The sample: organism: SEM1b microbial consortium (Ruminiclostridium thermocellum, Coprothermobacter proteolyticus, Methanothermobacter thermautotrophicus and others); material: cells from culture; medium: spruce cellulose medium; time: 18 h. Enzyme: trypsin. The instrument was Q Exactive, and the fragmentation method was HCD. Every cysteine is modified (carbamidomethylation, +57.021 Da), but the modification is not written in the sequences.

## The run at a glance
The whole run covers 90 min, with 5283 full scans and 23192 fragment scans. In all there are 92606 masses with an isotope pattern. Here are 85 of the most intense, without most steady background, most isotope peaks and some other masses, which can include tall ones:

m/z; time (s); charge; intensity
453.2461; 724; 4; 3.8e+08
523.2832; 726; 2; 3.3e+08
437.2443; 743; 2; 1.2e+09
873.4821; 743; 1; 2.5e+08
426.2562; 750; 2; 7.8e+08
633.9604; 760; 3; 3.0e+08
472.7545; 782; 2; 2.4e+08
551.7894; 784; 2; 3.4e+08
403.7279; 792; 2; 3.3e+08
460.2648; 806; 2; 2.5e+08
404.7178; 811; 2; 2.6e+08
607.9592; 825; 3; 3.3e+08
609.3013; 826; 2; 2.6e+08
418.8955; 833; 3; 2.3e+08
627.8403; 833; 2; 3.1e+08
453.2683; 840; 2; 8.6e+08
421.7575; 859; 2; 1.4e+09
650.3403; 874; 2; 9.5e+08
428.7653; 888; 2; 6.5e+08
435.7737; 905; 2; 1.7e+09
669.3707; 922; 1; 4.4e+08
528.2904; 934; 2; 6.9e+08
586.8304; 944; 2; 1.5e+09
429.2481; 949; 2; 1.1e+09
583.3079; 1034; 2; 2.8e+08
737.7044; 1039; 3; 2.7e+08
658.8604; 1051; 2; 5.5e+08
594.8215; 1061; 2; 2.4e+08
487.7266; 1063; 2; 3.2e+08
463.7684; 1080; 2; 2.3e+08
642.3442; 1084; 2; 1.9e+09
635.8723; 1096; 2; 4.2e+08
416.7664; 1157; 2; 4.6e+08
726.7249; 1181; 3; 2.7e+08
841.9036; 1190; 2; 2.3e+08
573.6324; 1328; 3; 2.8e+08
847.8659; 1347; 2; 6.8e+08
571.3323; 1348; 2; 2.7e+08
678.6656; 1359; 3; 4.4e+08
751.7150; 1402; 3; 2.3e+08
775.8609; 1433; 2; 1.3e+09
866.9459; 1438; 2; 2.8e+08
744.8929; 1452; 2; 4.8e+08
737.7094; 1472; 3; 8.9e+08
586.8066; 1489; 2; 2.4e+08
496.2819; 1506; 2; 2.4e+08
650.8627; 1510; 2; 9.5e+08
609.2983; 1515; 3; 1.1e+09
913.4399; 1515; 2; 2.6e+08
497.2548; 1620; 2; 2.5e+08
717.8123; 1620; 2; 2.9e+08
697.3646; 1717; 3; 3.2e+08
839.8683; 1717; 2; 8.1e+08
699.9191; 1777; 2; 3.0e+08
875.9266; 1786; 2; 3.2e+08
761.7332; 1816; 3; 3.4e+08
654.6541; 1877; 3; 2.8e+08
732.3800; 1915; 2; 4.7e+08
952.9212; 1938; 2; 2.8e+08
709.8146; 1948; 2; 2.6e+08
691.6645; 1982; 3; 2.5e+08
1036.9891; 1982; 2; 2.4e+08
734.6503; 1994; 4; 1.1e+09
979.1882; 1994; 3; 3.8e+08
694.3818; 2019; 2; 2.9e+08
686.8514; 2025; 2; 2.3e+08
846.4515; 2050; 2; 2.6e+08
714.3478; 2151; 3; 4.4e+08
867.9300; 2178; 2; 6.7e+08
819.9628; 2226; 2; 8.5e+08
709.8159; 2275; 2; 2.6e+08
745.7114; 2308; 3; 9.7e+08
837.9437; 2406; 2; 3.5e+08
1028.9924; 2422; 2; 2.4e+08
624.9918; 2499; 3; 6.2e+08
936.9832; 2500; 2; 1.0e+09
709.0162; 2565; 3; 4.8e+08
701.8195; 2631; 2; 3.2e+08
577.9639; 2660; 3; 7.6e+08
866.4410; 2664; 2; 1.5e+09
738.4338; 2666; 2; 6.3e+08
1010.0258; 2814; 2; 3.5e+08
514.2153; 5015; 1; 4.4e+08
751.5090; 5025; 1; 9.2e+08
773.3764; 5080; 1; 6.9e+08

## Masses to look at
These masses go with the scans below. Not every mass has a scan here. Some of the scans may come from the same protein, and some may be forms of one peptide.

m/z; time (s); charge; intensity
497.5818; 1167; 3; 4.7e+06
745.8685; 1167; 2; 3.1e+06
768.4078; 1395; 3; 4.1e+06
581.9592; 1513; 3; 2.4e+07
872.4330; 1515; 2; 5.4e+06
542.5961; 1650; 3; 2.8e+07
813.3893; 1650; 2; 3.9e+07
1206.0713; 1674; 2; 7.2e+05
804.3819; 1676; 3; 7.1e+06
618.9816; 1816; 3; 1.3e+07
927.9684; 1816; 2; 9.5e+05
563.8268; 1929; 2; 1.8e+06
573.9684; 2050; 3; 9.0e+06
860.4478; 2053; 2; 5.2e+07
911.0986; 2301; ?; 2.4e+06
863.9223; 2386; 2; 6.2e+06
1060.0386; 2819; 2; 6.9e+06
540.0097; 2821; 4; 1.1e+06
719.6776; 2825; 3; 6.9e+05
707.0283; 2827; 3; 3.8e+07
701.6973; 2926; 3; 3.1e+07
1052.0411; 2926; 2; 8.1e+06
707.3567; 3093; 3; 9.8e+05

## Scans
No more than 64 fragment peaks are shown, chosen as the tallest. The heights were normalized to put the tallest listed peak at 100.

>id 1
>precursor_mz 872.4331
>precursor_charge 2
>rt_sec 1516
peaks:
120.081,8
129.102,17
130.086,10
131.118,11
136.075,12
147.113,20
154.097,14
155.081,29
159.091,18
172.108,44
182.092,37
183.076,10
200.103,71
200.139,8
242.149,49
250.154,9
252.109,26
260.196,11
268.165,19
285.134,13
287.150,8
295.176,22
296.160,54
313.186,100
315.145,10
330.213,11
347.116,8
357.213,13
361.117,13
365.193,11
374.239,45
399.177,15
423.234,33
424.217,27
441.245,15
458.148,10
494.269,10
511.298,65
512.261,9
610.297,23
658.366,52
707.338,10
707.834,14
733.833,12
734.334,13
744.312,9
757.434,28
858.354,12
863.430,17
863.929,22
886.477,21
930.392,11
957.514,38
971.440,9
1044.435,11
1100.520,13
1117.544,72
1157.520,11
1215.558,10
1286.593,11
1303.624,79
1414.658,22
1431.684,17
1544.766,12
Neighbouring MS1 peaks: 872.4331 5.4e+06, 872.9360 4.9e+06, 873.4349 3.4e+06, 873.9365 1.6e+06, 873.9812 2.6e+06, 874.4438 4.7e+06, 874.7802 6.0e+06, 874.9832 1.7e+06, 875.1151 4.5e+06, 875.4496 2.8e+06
Peak identities: y(1) = 147.113, y(2) = 260.196, y(3) = 374.239, y(4) = 511.298, y(5) = 658.366, y(6) = 757.434, y(7) = 886.477, y(8) = 957.514, y(9) = 1117.544, y(10) = 1303.624, y(11) = 1431.684, y(12) = 1544.766, b(2) = 200.103, b(3) = 313.186, b(4) = 441.245, y(1)-H2O = 129.102, y(1)-NH3 = 130.086, y(3)-NH3 = 357.213, y(4)-NH3 = 494.269, y(9)-NH3 = 1100.520, y(10)-NH3 = 1286.593, y(11)-NH3 = 1414.658, y(11)-H2O++ = 707.338, y(11)-NH3++ = 707.834, b(2)-H2O = 182.092, b(2)-NH3 = 183.076, b(3)-H2O = 295.176, b(3)-NH3 = 296.160, b(4)-H2O = 423.234, b(4)-NH3 = 424.217, b(5)-NH3 = 610.297, b(10)-H2O = 1215.558, b(12)-H2O++ = 733.833, a(2) = 172.108, p-H2O++ = 863.430, p-NH3++ = 863.929, LQ internal = 242.149, HN internal = 252.109, FH internal = 285.134, QW-CO internal = 287.150, QW internal = 315.145, WC internal = 347.116, CAE internal = 361.117, HNL internal = 365.193, FHN internal = 399.177, FHNL internal = 512.261, Imm-F = 120.081, Imm-W = 159.091, b(12)-H2O++ iso1 = 734.334
What it could be:
1. QALQWCAEVFHNLK 99%
From: Enolase (eno, L7VLP4, Thermoclostridium stercorarium)

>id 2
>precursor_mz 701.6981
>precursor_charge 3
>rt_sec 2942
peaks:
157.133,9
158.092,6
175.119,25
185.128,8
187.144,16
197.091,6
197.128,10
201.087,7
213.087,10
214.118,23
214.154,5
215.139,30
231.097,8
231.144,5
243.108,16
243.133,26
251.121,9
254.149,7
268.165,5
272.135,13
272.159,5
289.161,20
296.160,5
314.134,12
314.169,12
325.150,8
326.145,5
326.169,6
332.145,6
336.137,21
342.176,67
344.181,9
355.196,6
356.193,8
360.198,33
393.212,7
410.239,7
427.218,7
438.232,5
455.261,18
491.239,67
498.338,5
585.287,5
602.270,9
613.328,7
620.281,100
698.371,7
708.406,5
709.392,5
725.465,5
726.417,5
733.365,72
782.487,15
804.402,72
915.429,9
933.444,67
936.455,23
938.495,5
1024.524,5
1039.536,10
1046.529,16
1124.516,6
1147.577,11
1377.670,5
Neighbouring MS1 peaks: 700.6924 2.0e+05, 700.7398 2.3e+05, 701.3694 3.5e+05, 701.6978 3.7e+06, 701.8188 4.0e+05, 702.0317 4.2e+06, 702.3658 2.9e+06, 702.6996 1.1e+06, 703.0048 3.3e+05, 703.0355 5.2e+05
Peak identities: y(1) = 175.119, y(2) = 289.161, y(3) = 360.198, y(4) = 491.239, y(5) = 620.281, y(6) = 733.365, y(7) = 804.402, y(8) = 933.444, y(9) = 1046.529, y(10) = 1147.577, y(12) = 1377.670, b(2) = 214.118, b(3) = 342.176, b(4) = 455.261, b(6) = 613.328, b(7) = 726.417, y(1)-NH3 = 158.092, y(2)-NH3 = 272.135, y(5)-H2O = 602.270, y(8)-H2O = 915.429, b(2)-NH3 = 197.091, b(3)-NH3 = 325.150, b(4)-NH3 = 438.232, b(7)-H2O = 708.406, b(7)-NH3 = 709.392, b(9)-H2O = 938.495, b(10)-H2O = 1039.536, AI-CO internal = 157.133, AI internal = 185.128, TL-CO internal = 187.144, TL-H2O internal = 197.128, EA internal = 201.087, TE-H2O internal = 213.087, TL internal = 215.139, TE internal = 231.097, NQ internal = 243.108, LE internal = 243.133, IGT-H2O internal = 254.149, IGT internal = 272.159, LEA-H2O internal = 296.160, TET-H2O internal = 314.134, LEA internal = 314.169, LTE-H2O internal = 326.169, TET internal = 332.145, LTE internal = 344.181, NQI internal = 356.193
What it could be:
1. VNQIGTLTETLEAIEMANR 99%
From: Enolase (eno, L7VLP4, Thermoclostridium stercorarium)

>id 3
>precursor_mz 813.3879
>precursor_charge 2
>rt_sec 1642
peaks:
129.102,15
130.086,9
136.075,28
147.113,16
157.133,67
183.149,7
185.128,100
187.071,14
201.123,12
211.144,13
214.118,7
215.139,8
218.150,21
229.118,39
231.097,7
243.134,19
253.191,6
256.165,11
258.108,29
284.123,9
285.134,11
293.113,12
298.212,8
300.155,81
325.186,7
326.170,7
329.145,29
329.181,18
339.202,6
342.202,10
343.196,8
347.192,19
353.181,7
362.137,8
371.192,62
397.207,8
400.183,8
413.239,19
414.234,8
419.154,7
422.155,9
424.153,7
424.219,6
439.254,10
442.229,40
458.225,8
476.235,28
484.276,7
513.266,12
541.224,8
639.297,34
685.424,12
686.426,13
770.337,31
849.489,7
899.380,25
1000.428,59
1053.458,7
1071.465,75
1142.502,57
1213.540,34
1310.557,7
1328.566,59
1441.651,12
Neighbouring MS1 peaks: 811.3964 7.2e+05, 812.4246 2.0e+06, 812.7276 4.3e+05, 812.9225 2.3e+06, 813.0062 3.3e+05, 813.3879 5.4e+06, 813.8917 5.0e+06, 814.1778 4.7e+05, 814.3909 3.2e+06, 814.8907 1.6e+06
Peak identities: y(1) = 147.113, y(2) = 218.150, y(3) = 347.192, y(4) = 476.235, y(5) = 639.297, y(6) = 770.337, y(7) = 899.380, y(8) = 1000.428, y(9) = 1071.465, y(10) = 1142.502, y(11) = 1213.540, y(12) = 1328.566, y(13) = 1441.651, b(2) = 185.128, b(3) = 298.212, b(4) = 413.239, b(5) = 484.276, y(1)-H2O = 129.102, y(1)-NH3 = 130.086, y(2)-NH3 = 201.123, y(3)-H2O = 329.181, y(4)-H2O = 458.225, y(9)-H2O = 1053.458, y(12)-H2O = 1310.557, a(2) = 157.133, DA internal = 187.071, AAA internal = 214.118, ID internal = 229.118, TE internal = 231.097, DAA internal = 258.108, YE internal = 293.113, AID internal = 300.155, DAAA internal = 329.145, TEM internal = 362.137, AIDA internal = 371.192, YEE internal = 422.155, EMY internal = 424.153, Imm-Y = 136.075
What it could be:
1. LAIDAAATEMYEEAK 99%
From: Enolase (eno, L7VLP4, Thermoclostridium stercorarium)

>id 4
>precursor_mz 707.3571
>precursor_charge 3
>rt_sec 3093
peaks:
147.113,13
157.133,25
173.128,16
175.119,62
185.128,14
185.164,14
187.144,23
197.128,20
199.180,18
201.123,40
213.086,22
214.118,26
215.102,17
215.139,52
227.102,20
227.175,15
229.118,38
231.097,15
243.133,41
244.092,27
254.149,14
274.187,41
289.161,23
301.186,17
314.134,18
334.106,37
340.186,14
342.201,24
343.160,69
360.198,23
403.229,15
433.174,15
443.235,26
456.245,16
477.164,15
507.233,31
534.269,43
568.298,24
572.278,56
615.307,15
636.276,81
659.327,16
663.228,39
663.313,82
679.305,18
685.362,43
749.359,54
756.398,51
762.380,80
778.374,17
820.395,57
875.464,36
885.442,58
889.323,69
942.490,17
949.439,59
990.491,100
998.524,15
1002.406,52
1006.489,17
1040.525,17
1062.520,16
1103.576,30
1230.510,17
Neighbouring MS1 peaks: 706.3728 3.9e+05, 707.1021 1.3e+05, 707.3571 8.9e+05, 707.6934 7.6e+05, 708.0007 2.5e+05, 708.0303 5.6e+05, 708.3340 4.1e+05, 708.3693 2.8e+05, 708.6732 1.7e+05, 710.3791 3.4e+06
Relative to scan 2, this peptide measures about 16.98 Da heavier. The peaks in common include that scan's y(1), y(2) and y(3).
Peak identities: y(1) = 175.119, y(2) = 289.161, y(3) = 360.198, y(4) = 507.233, y(5) = 636.276, y(6) = 749.359, y(7) = 820.395, y(8) = 949.439, y(9) = 1062.520, b(2) = 215.102, b(3) = 343.160, b(4) = 456.245, y(4)-CH4SO = 443.235, y(5)-CH4SO = 572.278, y(6)-CH4SO = 685.362, y(7)-CH4SO = 756.398, y(8)-CH4SO = 885.442, y(9)-CH4SO = 998.524, b(10)-H2O = 1040.525
What it could be:
1. VN(deam)QIGTLTETLEAIEM(ox)ANR 55%
2. VNQ(deam)IGTLTETLEAIEM(ox)ANR 40%
The doubt is over which residue is modified.
From: Enolase (eno, L7VLP4, Thermoclostridium stercorarium)

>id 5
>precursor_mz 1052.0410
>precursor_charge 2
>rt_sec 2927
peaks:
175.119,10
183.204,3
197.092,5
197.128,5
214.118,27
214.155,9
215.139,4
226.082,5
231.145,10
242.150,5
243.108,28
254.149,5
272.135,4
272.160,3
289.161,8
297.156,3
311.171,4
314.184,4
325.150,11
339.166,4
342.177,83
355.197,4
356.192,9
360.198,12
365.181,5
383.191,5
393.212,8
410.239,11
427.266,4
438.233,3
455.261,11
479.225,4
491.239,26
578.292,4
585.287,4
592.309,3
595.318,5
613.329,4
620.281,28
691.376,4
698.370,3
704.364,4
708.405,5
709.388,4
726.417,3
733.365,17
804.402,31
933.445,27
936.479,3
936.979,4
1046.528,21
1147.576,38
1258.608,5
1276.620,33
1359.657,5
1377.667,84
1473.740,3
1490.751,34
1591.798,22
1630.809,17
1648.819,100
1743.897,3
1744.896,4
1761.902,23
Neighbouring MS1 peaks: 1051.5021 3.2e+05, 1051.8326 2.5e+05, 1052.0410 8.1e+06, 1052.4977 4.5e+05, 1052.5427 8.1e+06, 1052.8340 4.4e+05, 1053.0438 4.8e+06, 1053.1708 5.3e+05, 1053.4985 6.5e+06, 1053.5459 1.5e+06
Same neutral mass as scan 2, in a different charge state and at about the same time. The peaks in common include that scan's y(4), y(5), y(6), y(7), y(8), y(9), y(10) and y(12).
Peak identities: y(1) = 175.119, y(2) = 289.161, y(3) = 360.198, y(4) = 491.239, y(5) = 620.281, y(6) = 733.365, y(7) = 804.402, y(8) = 933.445, y(9) = 1046.528, y(10) = 1147.576, y(11) = 1276.620, y(12) = 1377.667, y(13) = 1490.751, y(14) = 1591.798, y(15) = 1648.819, y(16) = 1761.902, b(2) = 214.118, b(3) = 342.177, b(4) = 455.261, b(6) = 613.329, b(7) = 726.417, y(2)-NH3 = 272.135, y(11)-H2O = 1258.608, y(12)-H2O = 1359.657, y(15)-H2O = 1630.809, y(17)-H2O++ = 936.479, y(17)-NH3++ = 936.979, b(2)-NH3 = 197.092, b(3)-NH3 = 325.150, b(4)-NH3 = 438.233, b(6)-H2O = 595.318, b(7)-H2O = 708.405, b(7)-NH3 = 709.388, a(3) = 314.184, a(4) = 427.266, TL-H2O internal = 197.128, QI-CO internal = 214.155, TL internal = 215.139, QI internal = 242.150, NQ internal = 243.108, IGT-H2O internal = 254.149, IGT internal = 272.160, NQI internal = 356.192
What it could be:
1. VNQIGTLTETLEAIEMANR 99%
From: Enolase (eno, L7VLP4, Thermoclostridium stercorarium)

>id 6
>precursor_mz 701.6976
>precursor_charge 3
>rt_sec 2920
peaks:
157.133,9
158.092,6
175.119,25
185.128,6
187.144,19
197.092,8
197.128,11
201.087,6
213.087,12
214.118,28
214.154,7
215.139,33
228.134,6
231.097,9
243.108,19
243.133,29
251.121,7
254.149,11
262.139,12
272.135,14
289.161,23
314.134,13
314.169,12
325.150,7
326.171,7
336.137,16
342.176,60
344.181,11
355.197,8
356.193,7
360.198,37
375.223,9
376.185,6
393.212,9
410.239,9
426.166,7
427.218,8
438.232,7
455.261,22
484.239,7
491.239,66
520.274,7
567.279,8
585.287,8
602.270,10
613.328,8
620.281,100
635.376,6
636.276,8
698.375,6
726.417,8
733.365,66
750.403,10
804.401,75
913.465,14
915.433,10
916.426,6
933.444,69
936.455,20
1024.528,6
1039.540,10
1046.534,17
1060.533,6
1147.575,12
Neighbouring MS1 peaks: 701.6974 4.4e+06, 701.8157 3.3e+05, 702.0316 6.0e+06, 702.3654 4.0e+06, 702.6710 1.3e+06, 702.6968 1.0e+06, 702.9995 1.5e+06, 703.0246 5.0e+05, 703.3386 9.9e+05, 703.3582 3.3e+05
The same precursor as scan 2 and at about the same time. Shared peaks include scan 2's y(3), y(4), y(5), y(6), y(7), y(8), y(9) and y(10).
Peak identities: y(1) = 175.119, y(2) = 289.161, y(3) = 360.198, y(4) = 491.239, y(5) = 620.281, y(6) = 733.365, y(7) = 804.401, y(8) = 933.444, y(9) = 1046.534, y(10) = 1147.575, b(2) = 214.118, b(3) = 342.176, b(4) = 455.261, b(6) = 613.328, b(7) = 726.417, y(1)-NH3 = 158.092, y(2)-NH3 = 272.135, y(5)-H2O = 602.270, y(8)-H2O = 915.433, y(8)-NH3 = 916.426, b(2)-NH3 = 197.092, b(3)-NH3 = 325.150, b(4)-NH3 = 438.232, b(10)-H2O = 1039.540, AI-CO internal = 157.133, AI internal = 185.128, TL-CO internal = 187.144, TL-H2O internal = 197.128, EA internal = 201.087, TE-H2O internal = 213.087, TL internal = 215.139, TE internal = 231.097, NQ internal = 243.108, LE internal = 243.133, LEA internal = 314.169, LTE-H2O internal = 326.171, LTE internal = 344.181, NQI internal = 356.193
What it could be:
1. VNQIGTLTETLEAIEMANR 99%
From: Enolase (eno, L7VLP4, Thermoclostridium stercorarium)
Likely co-fragmented peptide: LNADTVTSDEFYDFLIDK (3+, m/z 702.67): b(2) = 228.134, y(2) = 262.139, y(3) = 375.223, y(5) = 635.376, y(6) = 750.403, y(7) = 913.465, y(8) = 1060.533

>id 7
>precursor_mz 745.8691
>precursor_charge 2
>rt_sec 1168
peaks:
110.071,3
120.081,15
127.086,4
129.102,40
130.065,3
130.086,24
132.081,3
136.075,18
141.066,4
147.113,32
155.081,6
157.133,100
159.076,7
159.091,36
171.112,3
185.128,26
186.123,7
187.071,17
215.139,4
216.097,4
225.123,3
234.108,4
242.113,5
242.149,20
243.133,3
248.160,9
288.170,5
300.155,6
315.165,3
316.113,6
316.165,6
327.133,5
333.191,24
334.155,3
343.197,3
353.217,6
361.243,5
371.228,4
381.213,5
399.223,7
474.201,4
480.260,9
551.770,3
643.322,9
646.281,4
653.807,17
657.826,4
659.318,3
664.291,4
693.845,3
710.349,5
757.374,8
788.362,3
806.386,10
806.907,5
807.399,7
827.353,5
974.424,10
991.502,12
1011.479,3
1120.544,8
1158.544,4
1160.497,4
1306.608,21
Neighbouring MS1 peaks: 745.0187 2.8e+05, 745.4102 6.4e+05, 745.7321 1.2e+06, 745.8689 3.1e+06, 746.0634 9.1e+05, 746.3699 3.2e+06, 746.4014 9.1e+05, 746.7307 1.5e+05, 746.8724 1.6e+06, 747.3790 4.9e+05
Peak identities: y(1) = 147.113, y(2) = 333.191, y(3) = 480.260, y(4) = 643.322, y(5) = 806.386, y(7) = 991.502, y(8) = 1120.544, y(10) = 1306.608, y(10)++ = 653.807, y(11)++ = 710.349, b(2) = 185.128, b(3) = 242.149, b(9) = 1011.479, b(10) = 1158.544, y(1)-H2O = 129.102, y(1)-NH3 = 130.086, y(2)-NH3 = 316.165, y(8)-H2O++ = 551.770, a(2) = 157.133, GE-CO internal = 159.076, IG internal = 171.112, GK internal = 186.123, GE internal = 187.071, IGE internal = 300.155, EGK internal = 315.165, GEE internal = 316.113, YY internal = 327.133, FW internal = 334.155, YYF internal = 474.201, Imm-F = 120.081, Imm-Y = 136.075, Imm-W = 159.091
What it could be:
1. AIGEEGKYYFWK 99%
From: Enolase (eno, L7VLP4, Thermoclostridium stercorarium)

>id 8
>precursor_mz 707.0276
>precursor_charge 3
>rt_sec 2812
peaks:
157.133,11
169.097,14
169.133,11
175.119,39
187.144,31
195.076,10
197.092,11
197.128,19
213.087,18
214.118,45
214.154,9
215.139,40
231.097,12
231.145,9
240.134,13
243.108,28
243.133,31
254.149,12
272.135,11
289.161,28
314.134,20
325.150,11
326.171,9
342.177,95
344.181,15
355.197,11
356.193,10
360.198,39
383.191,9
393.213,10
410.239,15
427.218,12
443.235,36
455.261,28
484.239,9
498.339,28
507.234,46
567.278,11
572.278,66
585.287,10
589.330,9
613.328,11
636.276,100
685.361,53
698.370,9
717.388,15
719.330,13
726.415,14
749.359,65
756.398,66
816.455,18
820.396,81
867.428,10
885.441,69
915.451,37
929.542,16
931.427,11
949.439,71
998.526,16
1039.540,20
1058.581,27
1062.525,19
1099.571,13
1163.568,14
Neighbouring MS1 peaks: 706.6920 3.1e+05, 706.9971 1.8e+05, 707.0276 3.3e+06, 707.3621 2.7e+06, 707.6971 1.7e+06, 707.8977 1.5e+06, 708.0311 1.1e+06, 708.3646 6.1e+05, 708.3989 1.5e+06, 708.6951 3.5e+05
Against scan 2, the neutral mass is about 15.99 Da heavier. The peaks in common include scan 2's b(2), b(3), b(4), b(6), b(7), y(1), y(2) and y(3). Shifted by that mass: that scan's y(4) to 507.234, y(5) to 636.276, y(6) to 749.359, y(7) to 820.396, y(8) to 949.439.
Peak identities: y(1) = 175.119, y(2) = 289.161, y(3) = 360.198, y(4) = 507.234, y(5) = 636.276, y(6) = 749.359, y(7) = 820.396, y(8) = 949.439, y(9) = 1062.525, y(10) = 1163.568, b(2) = 214.118, b(3) = 342.177, b(4) = 455.261, b(6) = 613.328, b(7) = 726.415, y(2)-NH3 = 272.135, y(4)-CH4SO = 443.235, y(5)-CH4SO = 572.278, y(6)-CH4SO = 685.361, y(7)-CH4SO = 756.398, y(8)-CH4SO = 885.441, y(8)-H2O = 931.427, y(9)-CH4SO = 998.526, y(10)-CH4SO = 1099.571, b(2)-NH3 = 197.092, b(3)-NH3 = 325.150, b(10)-H2O = 1039.540, TL-CO internal = 187.144, TL-H2O internal = 197.128, TE-H2O internal = 213.087, TL internal = 215.139, TE internal = 231.097, NQ internal = 243.108, LE internal = 243.133, LTE-H2O internal = 326.171, LTE internal = 344.181, NQI internal = 356.193
What it could be:
1. VNQIGTLTETLEAIEM(ox)ANR 99%
From: Enolase (eno, L7VLP4, Thermoclostridium stercorarium)
Likely co-fragmented peptide: VSAVELVQSVLDR (2+, m/z 707.90): y(5) = 589.330, y(6) = 717.388, y(7) = 816.455, y(8) = 929.542, y(9) = 1058.581

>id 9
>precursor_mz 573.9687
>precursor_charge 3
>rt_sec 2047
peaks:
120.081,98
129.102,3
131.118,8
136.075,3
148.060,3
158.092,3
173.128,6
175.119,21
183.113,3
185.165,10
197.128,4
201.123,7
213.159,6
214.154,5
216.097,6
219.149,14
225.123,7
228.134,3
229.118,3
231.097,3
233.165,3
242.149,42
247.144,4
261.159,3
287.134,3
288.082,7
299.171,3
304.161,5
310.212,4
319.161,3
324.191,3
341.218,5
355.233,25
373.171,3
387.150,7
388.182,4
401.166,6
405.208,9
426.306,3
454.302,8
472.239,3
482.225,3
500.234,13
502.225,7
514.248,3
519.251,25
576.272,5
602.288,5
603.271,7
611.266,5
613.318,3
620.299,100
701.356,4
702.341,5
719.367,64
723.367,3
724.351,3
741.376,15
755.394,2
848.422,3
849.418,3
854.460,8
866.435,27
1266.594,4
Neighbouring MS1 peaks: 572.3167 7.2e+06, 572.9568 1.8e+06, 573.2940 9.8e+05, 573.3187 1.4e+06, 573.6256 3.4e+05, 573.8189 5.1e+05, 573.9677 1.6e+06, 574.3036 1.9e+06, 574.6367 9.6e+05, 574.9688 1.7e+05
Peak identities: y(1) = 175.119, y(2) = 304.161, y(3) = 405.208, y(4) = 519.251, y(5) = 620.299, y(6) = 719.367, y(7) = 866.435, y(11) = 1266.594, b(2) = 242.149, b(3) = 355.233, b(4) = 454.302, b(7) = 741.376, b(8) = 854.460, y(1)-NH3 = 158.092, y(2)-NH3 = 287.134, y(3)-NH3 = 388.182, y(4)-NH3 = 502.225, y(5)-H2O = 602.288, y(5)-NH3 = 603.271, y(6)-H2O = 701.356, y(6)-NH3 = 702.341, y(7)-H2O = 848.422, b(2)-NH3 = 225.123, b(7)-H2O = 723.367, b(7)-NH3 = 724.351, a(2) = 214.154, a(4) = 426.306, VT-CO internal = 173.128, VT-H2O internal = 183.113, LV-CO internal = 185.165, VT internal = 201.123, LV internal = 213.159, TN internal = 216.097, FV-CO internal = 219.149, DL internal = 229.118, TE internal = 231.097, LF-CO internal = 233.165, FV internal = 247.144, LF internal = 261.159, GDD internal = 288.082, QLV internal = 341.218, VGDD internal = 387.150, GDDL internal = 401.166, Imm-F = 120.081
What it could be:
1. IQLVGDDLFVTNTER 99%
From: Enolase (eno, L7VLP4, Thermoclostridium stercorarium)

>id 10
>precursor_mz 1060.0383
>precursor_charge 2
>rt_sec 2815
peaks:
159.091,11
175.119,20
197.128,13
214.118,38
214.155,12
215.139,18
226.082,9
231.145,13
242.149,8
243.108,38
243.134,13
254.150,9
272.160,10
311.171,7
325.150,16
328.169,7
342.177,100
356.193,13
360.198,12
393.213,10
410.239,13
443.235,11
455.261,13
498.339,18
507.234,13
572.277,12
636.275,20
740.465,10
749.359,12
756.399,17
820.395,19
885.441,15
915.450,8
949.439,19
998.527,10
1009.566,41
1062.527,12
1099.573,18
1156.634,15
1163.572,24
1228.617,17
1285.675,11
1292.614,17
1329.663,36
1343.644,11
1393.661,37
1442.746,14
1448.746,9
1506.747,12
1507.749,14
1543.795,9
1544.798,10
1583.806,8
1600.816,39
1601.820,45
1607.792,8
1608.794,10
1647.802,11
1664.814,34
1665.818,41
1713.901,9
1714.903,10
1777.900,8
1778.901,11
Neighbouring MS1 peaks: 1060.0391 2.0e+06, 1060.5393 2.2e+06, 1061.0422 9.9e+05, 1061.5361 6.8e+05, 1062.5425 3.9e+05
The same neutral mass as scan 8, in a different charge state and at about the same time. Recurring here: that scan's y(3), y(4), y(5), y(6), y(7), y(8), y(9) and y(10).
Peak identities: y(1) = 175.119, y(3) = 360.198, y(4) = 507.234, y(5) = 636.275, y(6) = 749.359, y(7) = 820.395, y(8) = 949.439, y(9) = 1062.527, y(10) = 1163.572, y(11) = 1292.614, y(12) = 1393.661, y(13) = 1506.747, y(14) = 1607.792, y(15) = 1664.814, y(16) = 1777.900, b(2) = 214.118, b(3) = 342.177, b(4) = 455.261, y(4)-CH4SO = 443.235, y(5)-CH4SO = 572.277, y(7)-CH4SO = 756.399, y(8)-CH4SO = 885.441, y(9)-CH4SO = 998.527, y(10)-CH4SO = 1099.573, y(11)-CH4SO = 1228.617, y(12)-CH4SO = 1329.663, y(13)-CH4SO = 1442.746, y(14)-CH4SO = 1543.795, y(15)-CH4SO = 1600.816, y(15)-NH3 = 1647.802, y(16)-CH4SO = 1713.901, b(3)-NH3 = 325.150, IGT-H2O internal = 254.150, IGT internal = 272.160, NQI internal = 356.193, y(13) iso1 = 1507.749, y(14)-CH4SO iso1 = 1544.798, y(15)-CH4SO iso1 = 1601.820, y(14) iso1 = 1608.794, y(15) iso1 = 1665.818, y(16)-CH4SO iso1 = 1714.903, y(16) iso1 = 1778.901
What it could be:
1. VNQIGTLTETLEAIEM(ox)ANR 99%
From: Enolase (eno, L7VLP4, Thermoclostridium stercorarium)

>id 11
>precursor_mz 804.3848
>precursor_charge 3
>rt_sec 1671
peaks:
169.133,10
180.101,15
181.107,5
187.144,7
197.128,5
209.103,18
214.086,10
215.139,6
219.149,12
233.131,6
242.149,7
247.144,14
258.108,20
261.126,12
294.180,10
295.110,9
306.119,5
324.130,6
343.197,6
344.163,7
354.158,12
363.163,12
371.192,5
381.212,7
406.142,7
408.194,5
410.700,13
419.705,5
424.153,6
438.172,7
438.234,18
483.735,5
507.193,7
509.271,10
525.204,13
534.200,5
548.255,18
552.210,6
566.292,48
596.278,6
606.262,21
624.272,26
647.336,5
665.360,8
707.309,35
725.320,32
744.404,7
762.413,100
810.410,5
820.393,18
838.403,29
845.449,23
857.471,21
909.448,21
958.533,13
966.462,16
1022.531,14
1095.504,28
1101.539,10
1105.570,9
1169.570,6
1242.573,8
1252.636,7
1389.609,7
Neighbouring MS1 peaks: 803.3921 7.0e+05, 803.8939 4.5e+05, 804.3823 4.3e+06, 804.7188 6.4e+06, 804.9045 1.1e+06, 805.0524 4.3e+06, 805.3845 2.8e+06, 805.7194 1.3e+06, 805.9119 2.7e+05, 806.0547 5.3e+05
Peak identities: y(2) = 294.180, y(3) = 381.212, b(2) = 209.103, b(3) = 324.130, b(4) = 438.172, b(5) = 525.204, b(6) = 624.272, b(7) = 725.320, b(7)++ = 363.163, b(8) = 838.403, b(8)++ = 419.705, b(9) = 966.462, b(9)++ = 483.735, b(10) = 1095.504, b(10)++ = 548.255, b(11) = 1242.573, b(3)-H2O = 306.119, b(5)-H2O = 507.193, b(6)-H2O = 606.262, b(7)-H2O = 707.309, b(7)-H2O++ = 354.158, b(8)-H2O = 820.393, b(8)-H2O++ = 410.700, a(2) = 181.107, a(6) = 596.278, a(8) = 810.410, PV-CO internal = 169.133, TI-CO internal = 187.144, PV internal = 197.128, TI internal = 215.139, IQ internal = 242.149, QE internal = 258.108, TIQ internal = 343.197, IQE internal = 371.192
What it could be:
1. HADNSVTIQEFMIMPVGASSFK with an M+2 precursor 90%
From: Enolase (eno, L7VLP4, Thermoclostridium stercorarium)

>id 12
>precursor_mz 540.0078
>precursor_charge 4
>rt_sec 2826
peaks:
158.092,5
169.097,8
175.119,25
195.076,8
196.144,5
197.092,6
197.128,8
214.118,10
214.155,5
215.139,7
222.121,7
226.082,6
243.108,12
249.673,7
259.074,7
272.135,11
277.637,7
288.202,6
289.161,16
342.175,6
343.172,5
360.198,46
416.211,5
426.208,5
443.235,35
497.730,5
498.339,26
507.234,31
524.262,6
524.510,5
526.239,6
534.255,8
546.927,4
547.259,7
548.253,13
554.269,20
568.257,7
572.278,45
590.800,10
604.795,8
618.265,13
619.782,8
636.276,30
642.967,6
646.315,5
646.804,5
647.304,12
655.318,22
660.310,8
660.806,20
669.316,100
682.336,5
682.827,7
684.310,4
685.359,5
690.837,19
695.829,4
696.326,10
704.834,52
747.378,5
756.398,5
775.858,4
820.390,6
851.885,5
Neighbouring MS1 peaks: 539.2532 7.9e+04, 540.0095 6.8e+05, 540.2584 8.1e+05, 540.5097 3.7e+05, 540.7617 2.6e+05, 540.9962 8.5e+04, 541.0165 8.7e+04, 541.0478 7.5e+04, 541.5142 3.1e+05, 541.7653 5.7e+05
Against scan 10, this peptide measures about 37.94 Da heavier. The peaks in common include that scan's b(2), b(3), y(1), y(3), y(4), y(5) and y(7).
Peak identities: y(1) = 175.119, y(2) = 289.161, y(3) = 360.198, y(4) = 507.234, y(5) = 636.276, y(7) = 820.390, y(15)++ = 851.885, b(2) = 214.118, b(3) = 342.175, y(1)-NH3 = 158.092, y(2)-NH3 = 272.135, y(3)-NH3 = 343.172, y(4)-CH4SO = 443.235, y(5)-CH4SO = 572.278, y(5)-H2O = 618.265, y(6)-CH4SO = 685.359, y(7)-CH4SO = 756.398, b(2)-NH3 = 197.092
What it could be:
1. VNQIGTLTETLEAIEM(ox)ANR + a calcium ion in place of two protons (+37.947 Da) (site open) 90%
From: Enolase (eno, L7VLP4, Thermoclostridium stercorarium)

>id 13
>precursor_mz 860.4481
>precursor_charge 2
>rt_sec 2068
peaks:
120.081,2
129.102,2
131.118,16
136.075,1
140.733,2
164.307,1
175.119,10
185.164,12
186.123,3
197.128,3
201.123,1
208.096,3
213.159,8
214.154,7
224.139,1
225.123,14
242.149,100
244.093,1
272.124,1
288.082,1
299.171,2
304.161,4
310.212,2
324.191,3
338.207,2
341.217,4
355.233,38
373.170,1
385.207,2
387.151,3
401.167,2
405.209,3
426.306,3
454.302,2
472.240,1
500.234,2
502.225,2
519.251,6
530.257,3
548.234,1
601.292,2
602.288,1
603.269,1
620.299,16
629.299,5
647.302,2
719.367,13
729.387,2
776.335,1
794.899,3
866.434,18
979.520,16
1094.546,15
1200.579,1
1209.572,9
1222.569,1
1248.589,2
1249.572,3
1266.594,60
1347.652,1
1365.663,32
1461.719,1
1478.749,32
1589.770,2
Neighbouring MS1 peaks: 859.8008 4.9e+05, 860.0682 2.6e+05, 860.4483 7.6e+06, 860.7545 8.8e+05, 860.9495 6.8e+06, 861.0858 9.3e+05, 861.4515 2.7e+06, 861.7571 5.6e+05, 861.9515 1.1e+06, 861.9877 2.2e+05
Same neutral mass as scan 9, in a different charge state and at about the same time. The peaks in common include scan 9's y(1), y(2), y(3), y(4), y(5), y(6), y(7) and y(11).
Peak identities: y(1) = 175.119, y(2) = 304.161, y(3) = 405.209, y(4) = 519.251, y(5) = 620.299, y(6) = 719.367, y(7) = 866.434, y(8) = 979.520, y(9) = 1094.546, y(10) = 1209.572, y(11) = 1266.594, y(12) = 1365.663, y(13) = 1478.749, b(2) = 242.149, b(3) = 355.233, b(4) = 454.302, y(4)-NH3 = 502.225, y(5)-H2O = 602.288, y(5)-NH3 = 603.269, y(11)-H2O = 1248.589, y(11)-NH3 = 1249.572, y(12)-H2O = 1347.652, y(13)-NH3 = 1461.719, y(14)-NH3 = 1589.770, y(14)-H2O++ = 794.899, b(2)-H2O = 224.139, b(2)-NH3 = 225.123, b(3)-NH3 = 338.207, a(2) = 214.154, a(4) = 426.306, LV-CO internal = 185.164, VT internal = 201.123, LV internal = 213.159, VGD internal = 272.124, GDD internal = 288.082, QLV internal = 341.217, LVGD internal = 385.207, VGDD internal = 387.151, GDDL internal = 401.167, Imm-F = 120.081
What it could be:
1. IQLVGDDLFVTNTER 99%
From: Enolase (eno, L7VLP4, Thermoclostridium stercorarium)

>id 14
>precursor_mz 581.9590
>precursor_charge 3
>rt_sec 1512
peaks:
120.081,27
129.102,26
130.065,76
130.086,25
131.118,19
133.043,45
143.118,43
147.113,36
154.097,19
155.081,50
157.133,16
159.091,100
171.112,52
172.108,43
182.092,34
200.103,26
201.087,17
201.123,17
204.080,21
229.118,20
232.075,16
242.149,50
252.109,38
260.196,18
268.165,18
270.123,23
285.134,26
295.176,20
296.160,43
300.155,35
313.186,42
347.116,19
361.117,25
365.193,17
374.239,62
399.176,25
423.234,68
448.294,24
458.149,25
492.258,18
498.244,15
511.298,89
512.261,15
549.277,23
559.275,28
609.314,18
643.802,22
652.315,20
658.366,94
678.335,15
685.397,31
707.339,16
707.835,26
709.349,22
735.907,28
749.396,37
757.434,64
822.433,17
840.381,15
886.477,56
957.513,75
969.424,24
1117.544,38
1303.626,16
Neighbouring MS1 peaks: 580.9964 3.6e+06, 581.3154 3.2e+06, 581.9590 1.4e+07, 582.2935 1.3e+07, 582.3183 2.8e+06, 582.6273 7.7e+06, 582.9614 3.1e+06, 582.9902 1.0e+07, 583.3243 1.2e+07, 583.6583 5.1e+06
The same neutral mass as scan 1, at another charge and at about the same time. Recurring here: scan 1's y(3), y(4), y(5), y(6), y(7), y(8), y(9) and y(10).
Peak identities: y(1) = 147.113, y(2) = 260.196, y(3) = 374.239, y(4) = 511.298, y(5) = 658.366, y(6) = 757.434, y(7) = 886.477, y(8) = 957.513, y(9) = 1117.544, y(9)++ = 559.275, y(10) = 1303.626, y(10)++ = 652.315, b(2) = 200.103, b(3) = 313.186, y(1)-H2O = 129.102, y(1)-NH3 = 130.086, y(10)-NH3++ = 643.802, y(11)-H2O++ = 707.339, y(11)-NH3++ = 707.835, b(2)-H2O = 182.092, b(3)-H2O = 295.176, b(3)-NH3 = 296.160, b(4)-H2O = 423.234, b(5)-H2O = 609.314, b(7)-H2O = 840.381, b(8)-H2O = 969.424, a(2) = 172.108, AE internal = 201.087, EV-CO internal = 201.123, CA-CO internal = 204.080, EV internal = 229.118, CA internal = 232.075, LQ internal = 242.149, HN internal = 252.109, FH internal = 285.134, AEV internal = 300.155, WC internal = 347.116, CAE internal = 361.117, HNL internal = 365.193, FHN internal = 399.176, VFHN internal = 498.244, FHNL internal = 512.261, Imm-F = 120.081, Imm-C(cam) = 133.043, Imm-W = 159.091
What it could be:
1. QALQWCAEVFHNLK 99%
From: Enolase (eno, L7VLP4, Thermoclostridium stercorarium)

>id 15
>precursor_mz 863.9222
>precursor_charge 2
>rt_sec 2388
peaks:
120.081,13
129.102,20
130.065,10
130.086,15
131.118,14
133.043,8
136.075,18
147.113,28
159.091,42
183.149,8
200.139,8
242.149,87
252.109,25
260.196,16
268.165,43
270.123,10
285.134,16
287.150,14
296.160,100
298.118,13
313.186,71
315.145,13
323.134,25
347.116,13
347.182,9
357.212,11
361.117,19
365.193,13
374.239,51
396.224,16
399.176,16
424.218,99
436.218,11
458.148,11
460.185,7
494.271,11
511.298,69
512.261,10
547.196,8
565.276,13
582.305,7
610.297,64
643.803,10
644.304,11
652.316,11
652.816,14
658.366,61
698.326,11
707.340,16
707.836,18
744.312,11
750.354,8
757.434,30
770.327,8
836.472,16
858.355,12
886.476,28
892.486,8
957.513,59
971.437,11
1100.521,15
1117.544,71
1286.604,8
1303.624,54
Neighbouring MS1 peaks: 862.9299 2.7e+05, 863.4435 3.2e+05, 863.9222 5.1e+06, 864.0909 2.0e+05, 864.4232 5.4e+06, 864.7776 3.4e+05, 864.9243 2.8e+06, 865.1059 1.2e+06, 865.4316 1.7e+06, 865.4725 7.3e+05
Against scan 1, this peptide measures about 17.02 Da lighter. Shared peaks include that scan's y(3), y(4), y(5), y(6), y(7), y(8), y(9) and y(10). Shifted by that mass: scan 1's b(3) to 296.160, b(4) to 424.218.
Peak identities: y(1) = 147.113, y(2) = 260.196, y(3) = 374.239, y(4) = 511.298, y(5) = 658.366, y(6) = 757.434, y(7) = 886.476, y(8) = 957.513, y(9) = 1117.544, y(10) = 1303.624, y(10)++ = 652.316, b(3) = 296.160, b(4) = 424.218, b(5) = 610.297, b(6) = 770.327, y(1)-H2O = 129.102, y(1)-NH3 = 130.086, y(3)-NH3 = 357.212, y(4)-NH3 = 494.271, y(9)-NH3 = 1100.521, y(10)-NH3 = 1286.604, y(10)-NH3++ = 643.803, y(11)-H2O++ = 707.340, y(11)-NH3++ = 707.836, a(3) = 268.165, a(4) = 396.224, a(5) = 582.305, LQ internal = 242.149, HN internal = 252.109, FH internal = 285.134, QW-CO internal = 287.150, ALQ internal = 313.186, QW internal = 315.145, WC internal = 347.116, CAE internal = 361.117, HNL internal = 365.193, FHN internal = 399.176, CAEV internal = 460.185, FHNL internal = 512.261, WCAE internal = 547.196, Imm-F = 120.081, Imm-C(cam) = 133.043, Imm-W = 159.091, y(10)-NH3++ iso1 = 644.304, y(10)++ iso1 = 652.816
What it could be:
1. (pyro)-QALQWCAEVFHNLK 99%
From: Enolase (eno, L7VLP4, Thermoclostridium stercorarium)

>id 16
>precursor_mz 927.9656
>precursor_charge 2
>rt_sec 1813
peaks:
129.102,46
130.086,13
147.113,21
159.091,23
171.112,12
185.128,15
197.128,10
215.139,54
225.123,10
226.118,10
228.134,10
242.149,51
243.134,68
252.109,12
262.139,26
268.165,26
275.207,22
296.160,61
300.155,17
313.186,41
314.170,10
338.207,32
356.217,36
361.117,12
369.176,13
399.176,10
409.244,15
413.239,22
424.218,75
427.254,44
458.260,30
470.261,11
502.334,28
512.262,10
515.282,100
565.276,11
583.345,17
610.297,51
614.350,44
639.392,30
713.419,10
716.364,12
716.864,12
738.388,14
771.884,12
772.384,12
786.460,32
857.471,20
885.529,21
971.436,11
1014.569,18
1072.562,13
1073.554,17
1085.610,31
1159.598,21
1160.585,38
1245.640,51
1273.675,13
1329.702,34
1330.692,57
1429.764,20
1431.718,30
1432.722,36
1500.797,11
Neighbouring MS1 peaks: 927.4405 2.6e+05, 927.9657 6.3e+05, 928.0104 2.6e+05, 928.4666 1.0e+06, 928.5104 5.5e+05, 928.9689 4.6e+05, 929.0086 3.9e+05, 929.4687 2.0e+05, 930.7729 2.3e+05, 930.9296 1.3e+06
Compared with scan 15, this peptide measures about 128.09 Da heavier. The peaks in common include that scan's b(3), b(4), b(5) and y(1). Shifted by that mass: that scan's y(3) to 502.334 (y(4) here), y(4) to 639.392 (y(5) here), y(5) to 786.460 (y(6) here), y(6) to 885.529 (y(7) here), y(7) to 1014.569 (y(8) here).
Peak identities: y(1) = 147.113, y(2) = 275.207, y(4) = 502.334, y(5) = 639.392, y(6) = 786.460, y(7) = 885.529, y(8) = 1014.569, y(9) = 1085.610, y(10) = 1245.640, y(11) = 1431.718, y(11)++ = 716.364, b(3) = 296.160, b(4) = 424.218, b(5) = 610.297, y(1)-H2O = 129.102, y(1)-NH3 = 130.086, y(12)-NH3++ = 771.884, a(3) = 268.165, AEV internal = 300.155, ALQ internal = 313.186, CAE internal = 361.117, FHN internal = 399.176, FHNL internal = 512.262, Imm-W = 159.091, y(11)++ iso1 = 716.864, y(12)-NH3++ iso1 = 772.384, y(11) iso1 = 1432.722
What it could be:
1. (pyro)-QALQWCAEVFHNLKK 99%
From: Enolase (eno, L7VLP4, Thermoclostridium stercorarium)

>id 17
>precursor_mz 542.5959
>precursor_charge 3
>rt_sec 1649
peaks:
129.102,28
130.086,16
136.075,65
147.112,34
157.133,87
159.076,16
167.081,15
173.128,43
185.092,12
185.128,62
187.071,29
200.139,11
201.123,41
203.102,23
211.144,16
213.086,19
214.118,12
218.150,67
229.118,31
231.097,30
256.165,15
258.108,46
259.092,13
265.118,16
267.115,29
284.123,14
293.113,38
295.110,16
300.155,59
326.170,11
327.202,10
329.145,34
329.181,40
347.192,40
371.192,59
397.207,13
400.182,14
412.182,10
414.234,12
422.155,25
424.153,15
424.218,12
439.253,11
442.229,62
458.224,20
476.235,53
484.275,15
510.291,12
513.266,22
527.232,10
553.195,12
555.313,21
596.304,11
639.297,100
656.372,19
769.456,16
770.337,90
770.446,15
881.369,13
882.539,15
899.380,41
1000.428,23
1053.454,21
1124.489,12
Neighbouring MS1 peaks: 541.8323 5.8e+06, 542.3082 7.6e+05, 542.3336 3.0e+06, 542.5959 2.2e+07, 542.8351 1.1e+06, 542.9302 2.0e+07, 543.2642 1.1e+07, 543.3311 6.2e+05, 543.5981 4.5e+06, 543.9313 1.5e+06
Same neutral mass as scan 3, in a different charge state and at about the same time. The peaks in common include that scan's y(1), y(2), y(3), y(4), y(5), y(6), y(7) and y(8).
Peak identities: y(1) = 147.112, y(2) = 218.150, y(3) = 347.192, y(4) = 476.235, y(5) = 639.297, y(6) = 770.337, y(7) = 899.380, y(8) = 1000.428, b(2) = 185.128, b(5) = 484.275, b(6) = 555.313, y(1)-H2O = 129.102, y(1)-NH3 = 130.086, y(2)-H2O = 200.139, y(2)-NH3 = 201.123, y(3)-H2O = 329.181, y(4)-H2O = 458.224, y(7)-H2O = 881.369, y(9)-H2O = 1053.454, y(9)-H2O++ = 527.232, y(10)-H2O = 1124.489, a(2) = 157.133, DA-CO internal = 159.076, DA internal = 187.071, TE-CO internal = 203.102, TE-H2O internal = 213.086, AAA internal = 214.118, ID internal = 229.118, TE internal = 231.097, DAA internal = 258.108, EE internal = 259.092, YE-CO internal = 265.118, MY-CO internal = 267.115, YE internal = 293.113, MY internal = 295.110, AID internal = 300.155, DAAA internal = 329.145, AIDA internal = 371.192, YEE internal = 422.155, EMY internal = 424.153, EMYE internal = 553.195, Imm-Y = 136.075
What it could be:
1. LAIDAAATEMYEEAK 99%
From: Enolase (eno, L7VLP4, Thermoclostridium stercorarium)

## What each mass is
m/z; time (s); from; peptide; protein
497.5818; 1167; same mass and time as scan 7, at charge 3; AIGEEGKYYFWK; eno
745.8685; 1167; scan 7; AIGEEGKYYFWK; eno
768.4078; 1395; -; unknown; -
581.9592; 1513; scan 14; QALQWCAEVFHNLK; eno
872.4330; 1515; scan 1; QALQWCAEVFHNLK; eno
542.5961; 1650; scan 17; LAIDAAATEMYEEAK; eno
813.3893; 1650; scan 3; LAIDAAATEMYEEAK; eno
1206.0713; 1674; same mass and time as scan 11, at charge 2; HADNSVTIQEFMIMPVGASSFK with an M+2 precursor; eno
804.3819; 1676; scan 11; HADNSVTIQEFMIMPVGASSFK with an M+2 precursor; eno
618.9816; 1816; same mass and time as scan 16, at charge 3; (pyro)-QALQWCAEVFHNLKK; eno
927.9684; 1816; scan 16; (pyro)-QALQWCAEVFHNLKK; eno
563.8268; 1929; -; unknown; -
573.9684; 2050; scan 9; IQLVGDDLFVTNTER; eno
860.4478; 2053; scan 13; IQLVGDDLFVTNTER; eno
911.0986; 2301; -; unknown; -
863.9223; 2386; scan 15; (pyro)-QALQWCAEVFHNLK; eno
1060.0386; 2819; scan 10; VNQIGTLTETLEAIEM(ox)ANR; eno
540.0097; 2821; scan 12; VNQIGTLTETLEAIEM(ox)ANR + a calcium ion in place of two protons (+37.947 Da) (site open); eno
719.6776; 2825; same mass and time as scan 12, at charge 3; VNQIGTLTETLEAIEM(ox)ANR with a calcium ion in place of two protons (+37.947 Da); the site is not settled; eno
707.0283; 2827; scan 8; VNQIGTLTETLEAIEM(ox)ANR; eno
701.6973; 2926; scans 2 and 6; VNQIGTLTETLEAIEMANR; eno
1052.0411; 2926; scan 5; VNQIGTLTETLEAIEMANR; eno
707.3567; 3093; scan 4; VN(deam)QIGTLTETLEAIEM(ox)ANR (site uncertain); eno

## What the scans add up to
- Scans 1, 2, 3, 4, 5, 6, 7, 8, 9, 10, 11, 12, 13, 14, 15, 16 and 17: 7 peptides of Enolase (eno, L7VLP4, Thermoclostridium stercorarium). These scans cover residues 157-193, 241-267, 316-330 and 347-365 of its 438 residues.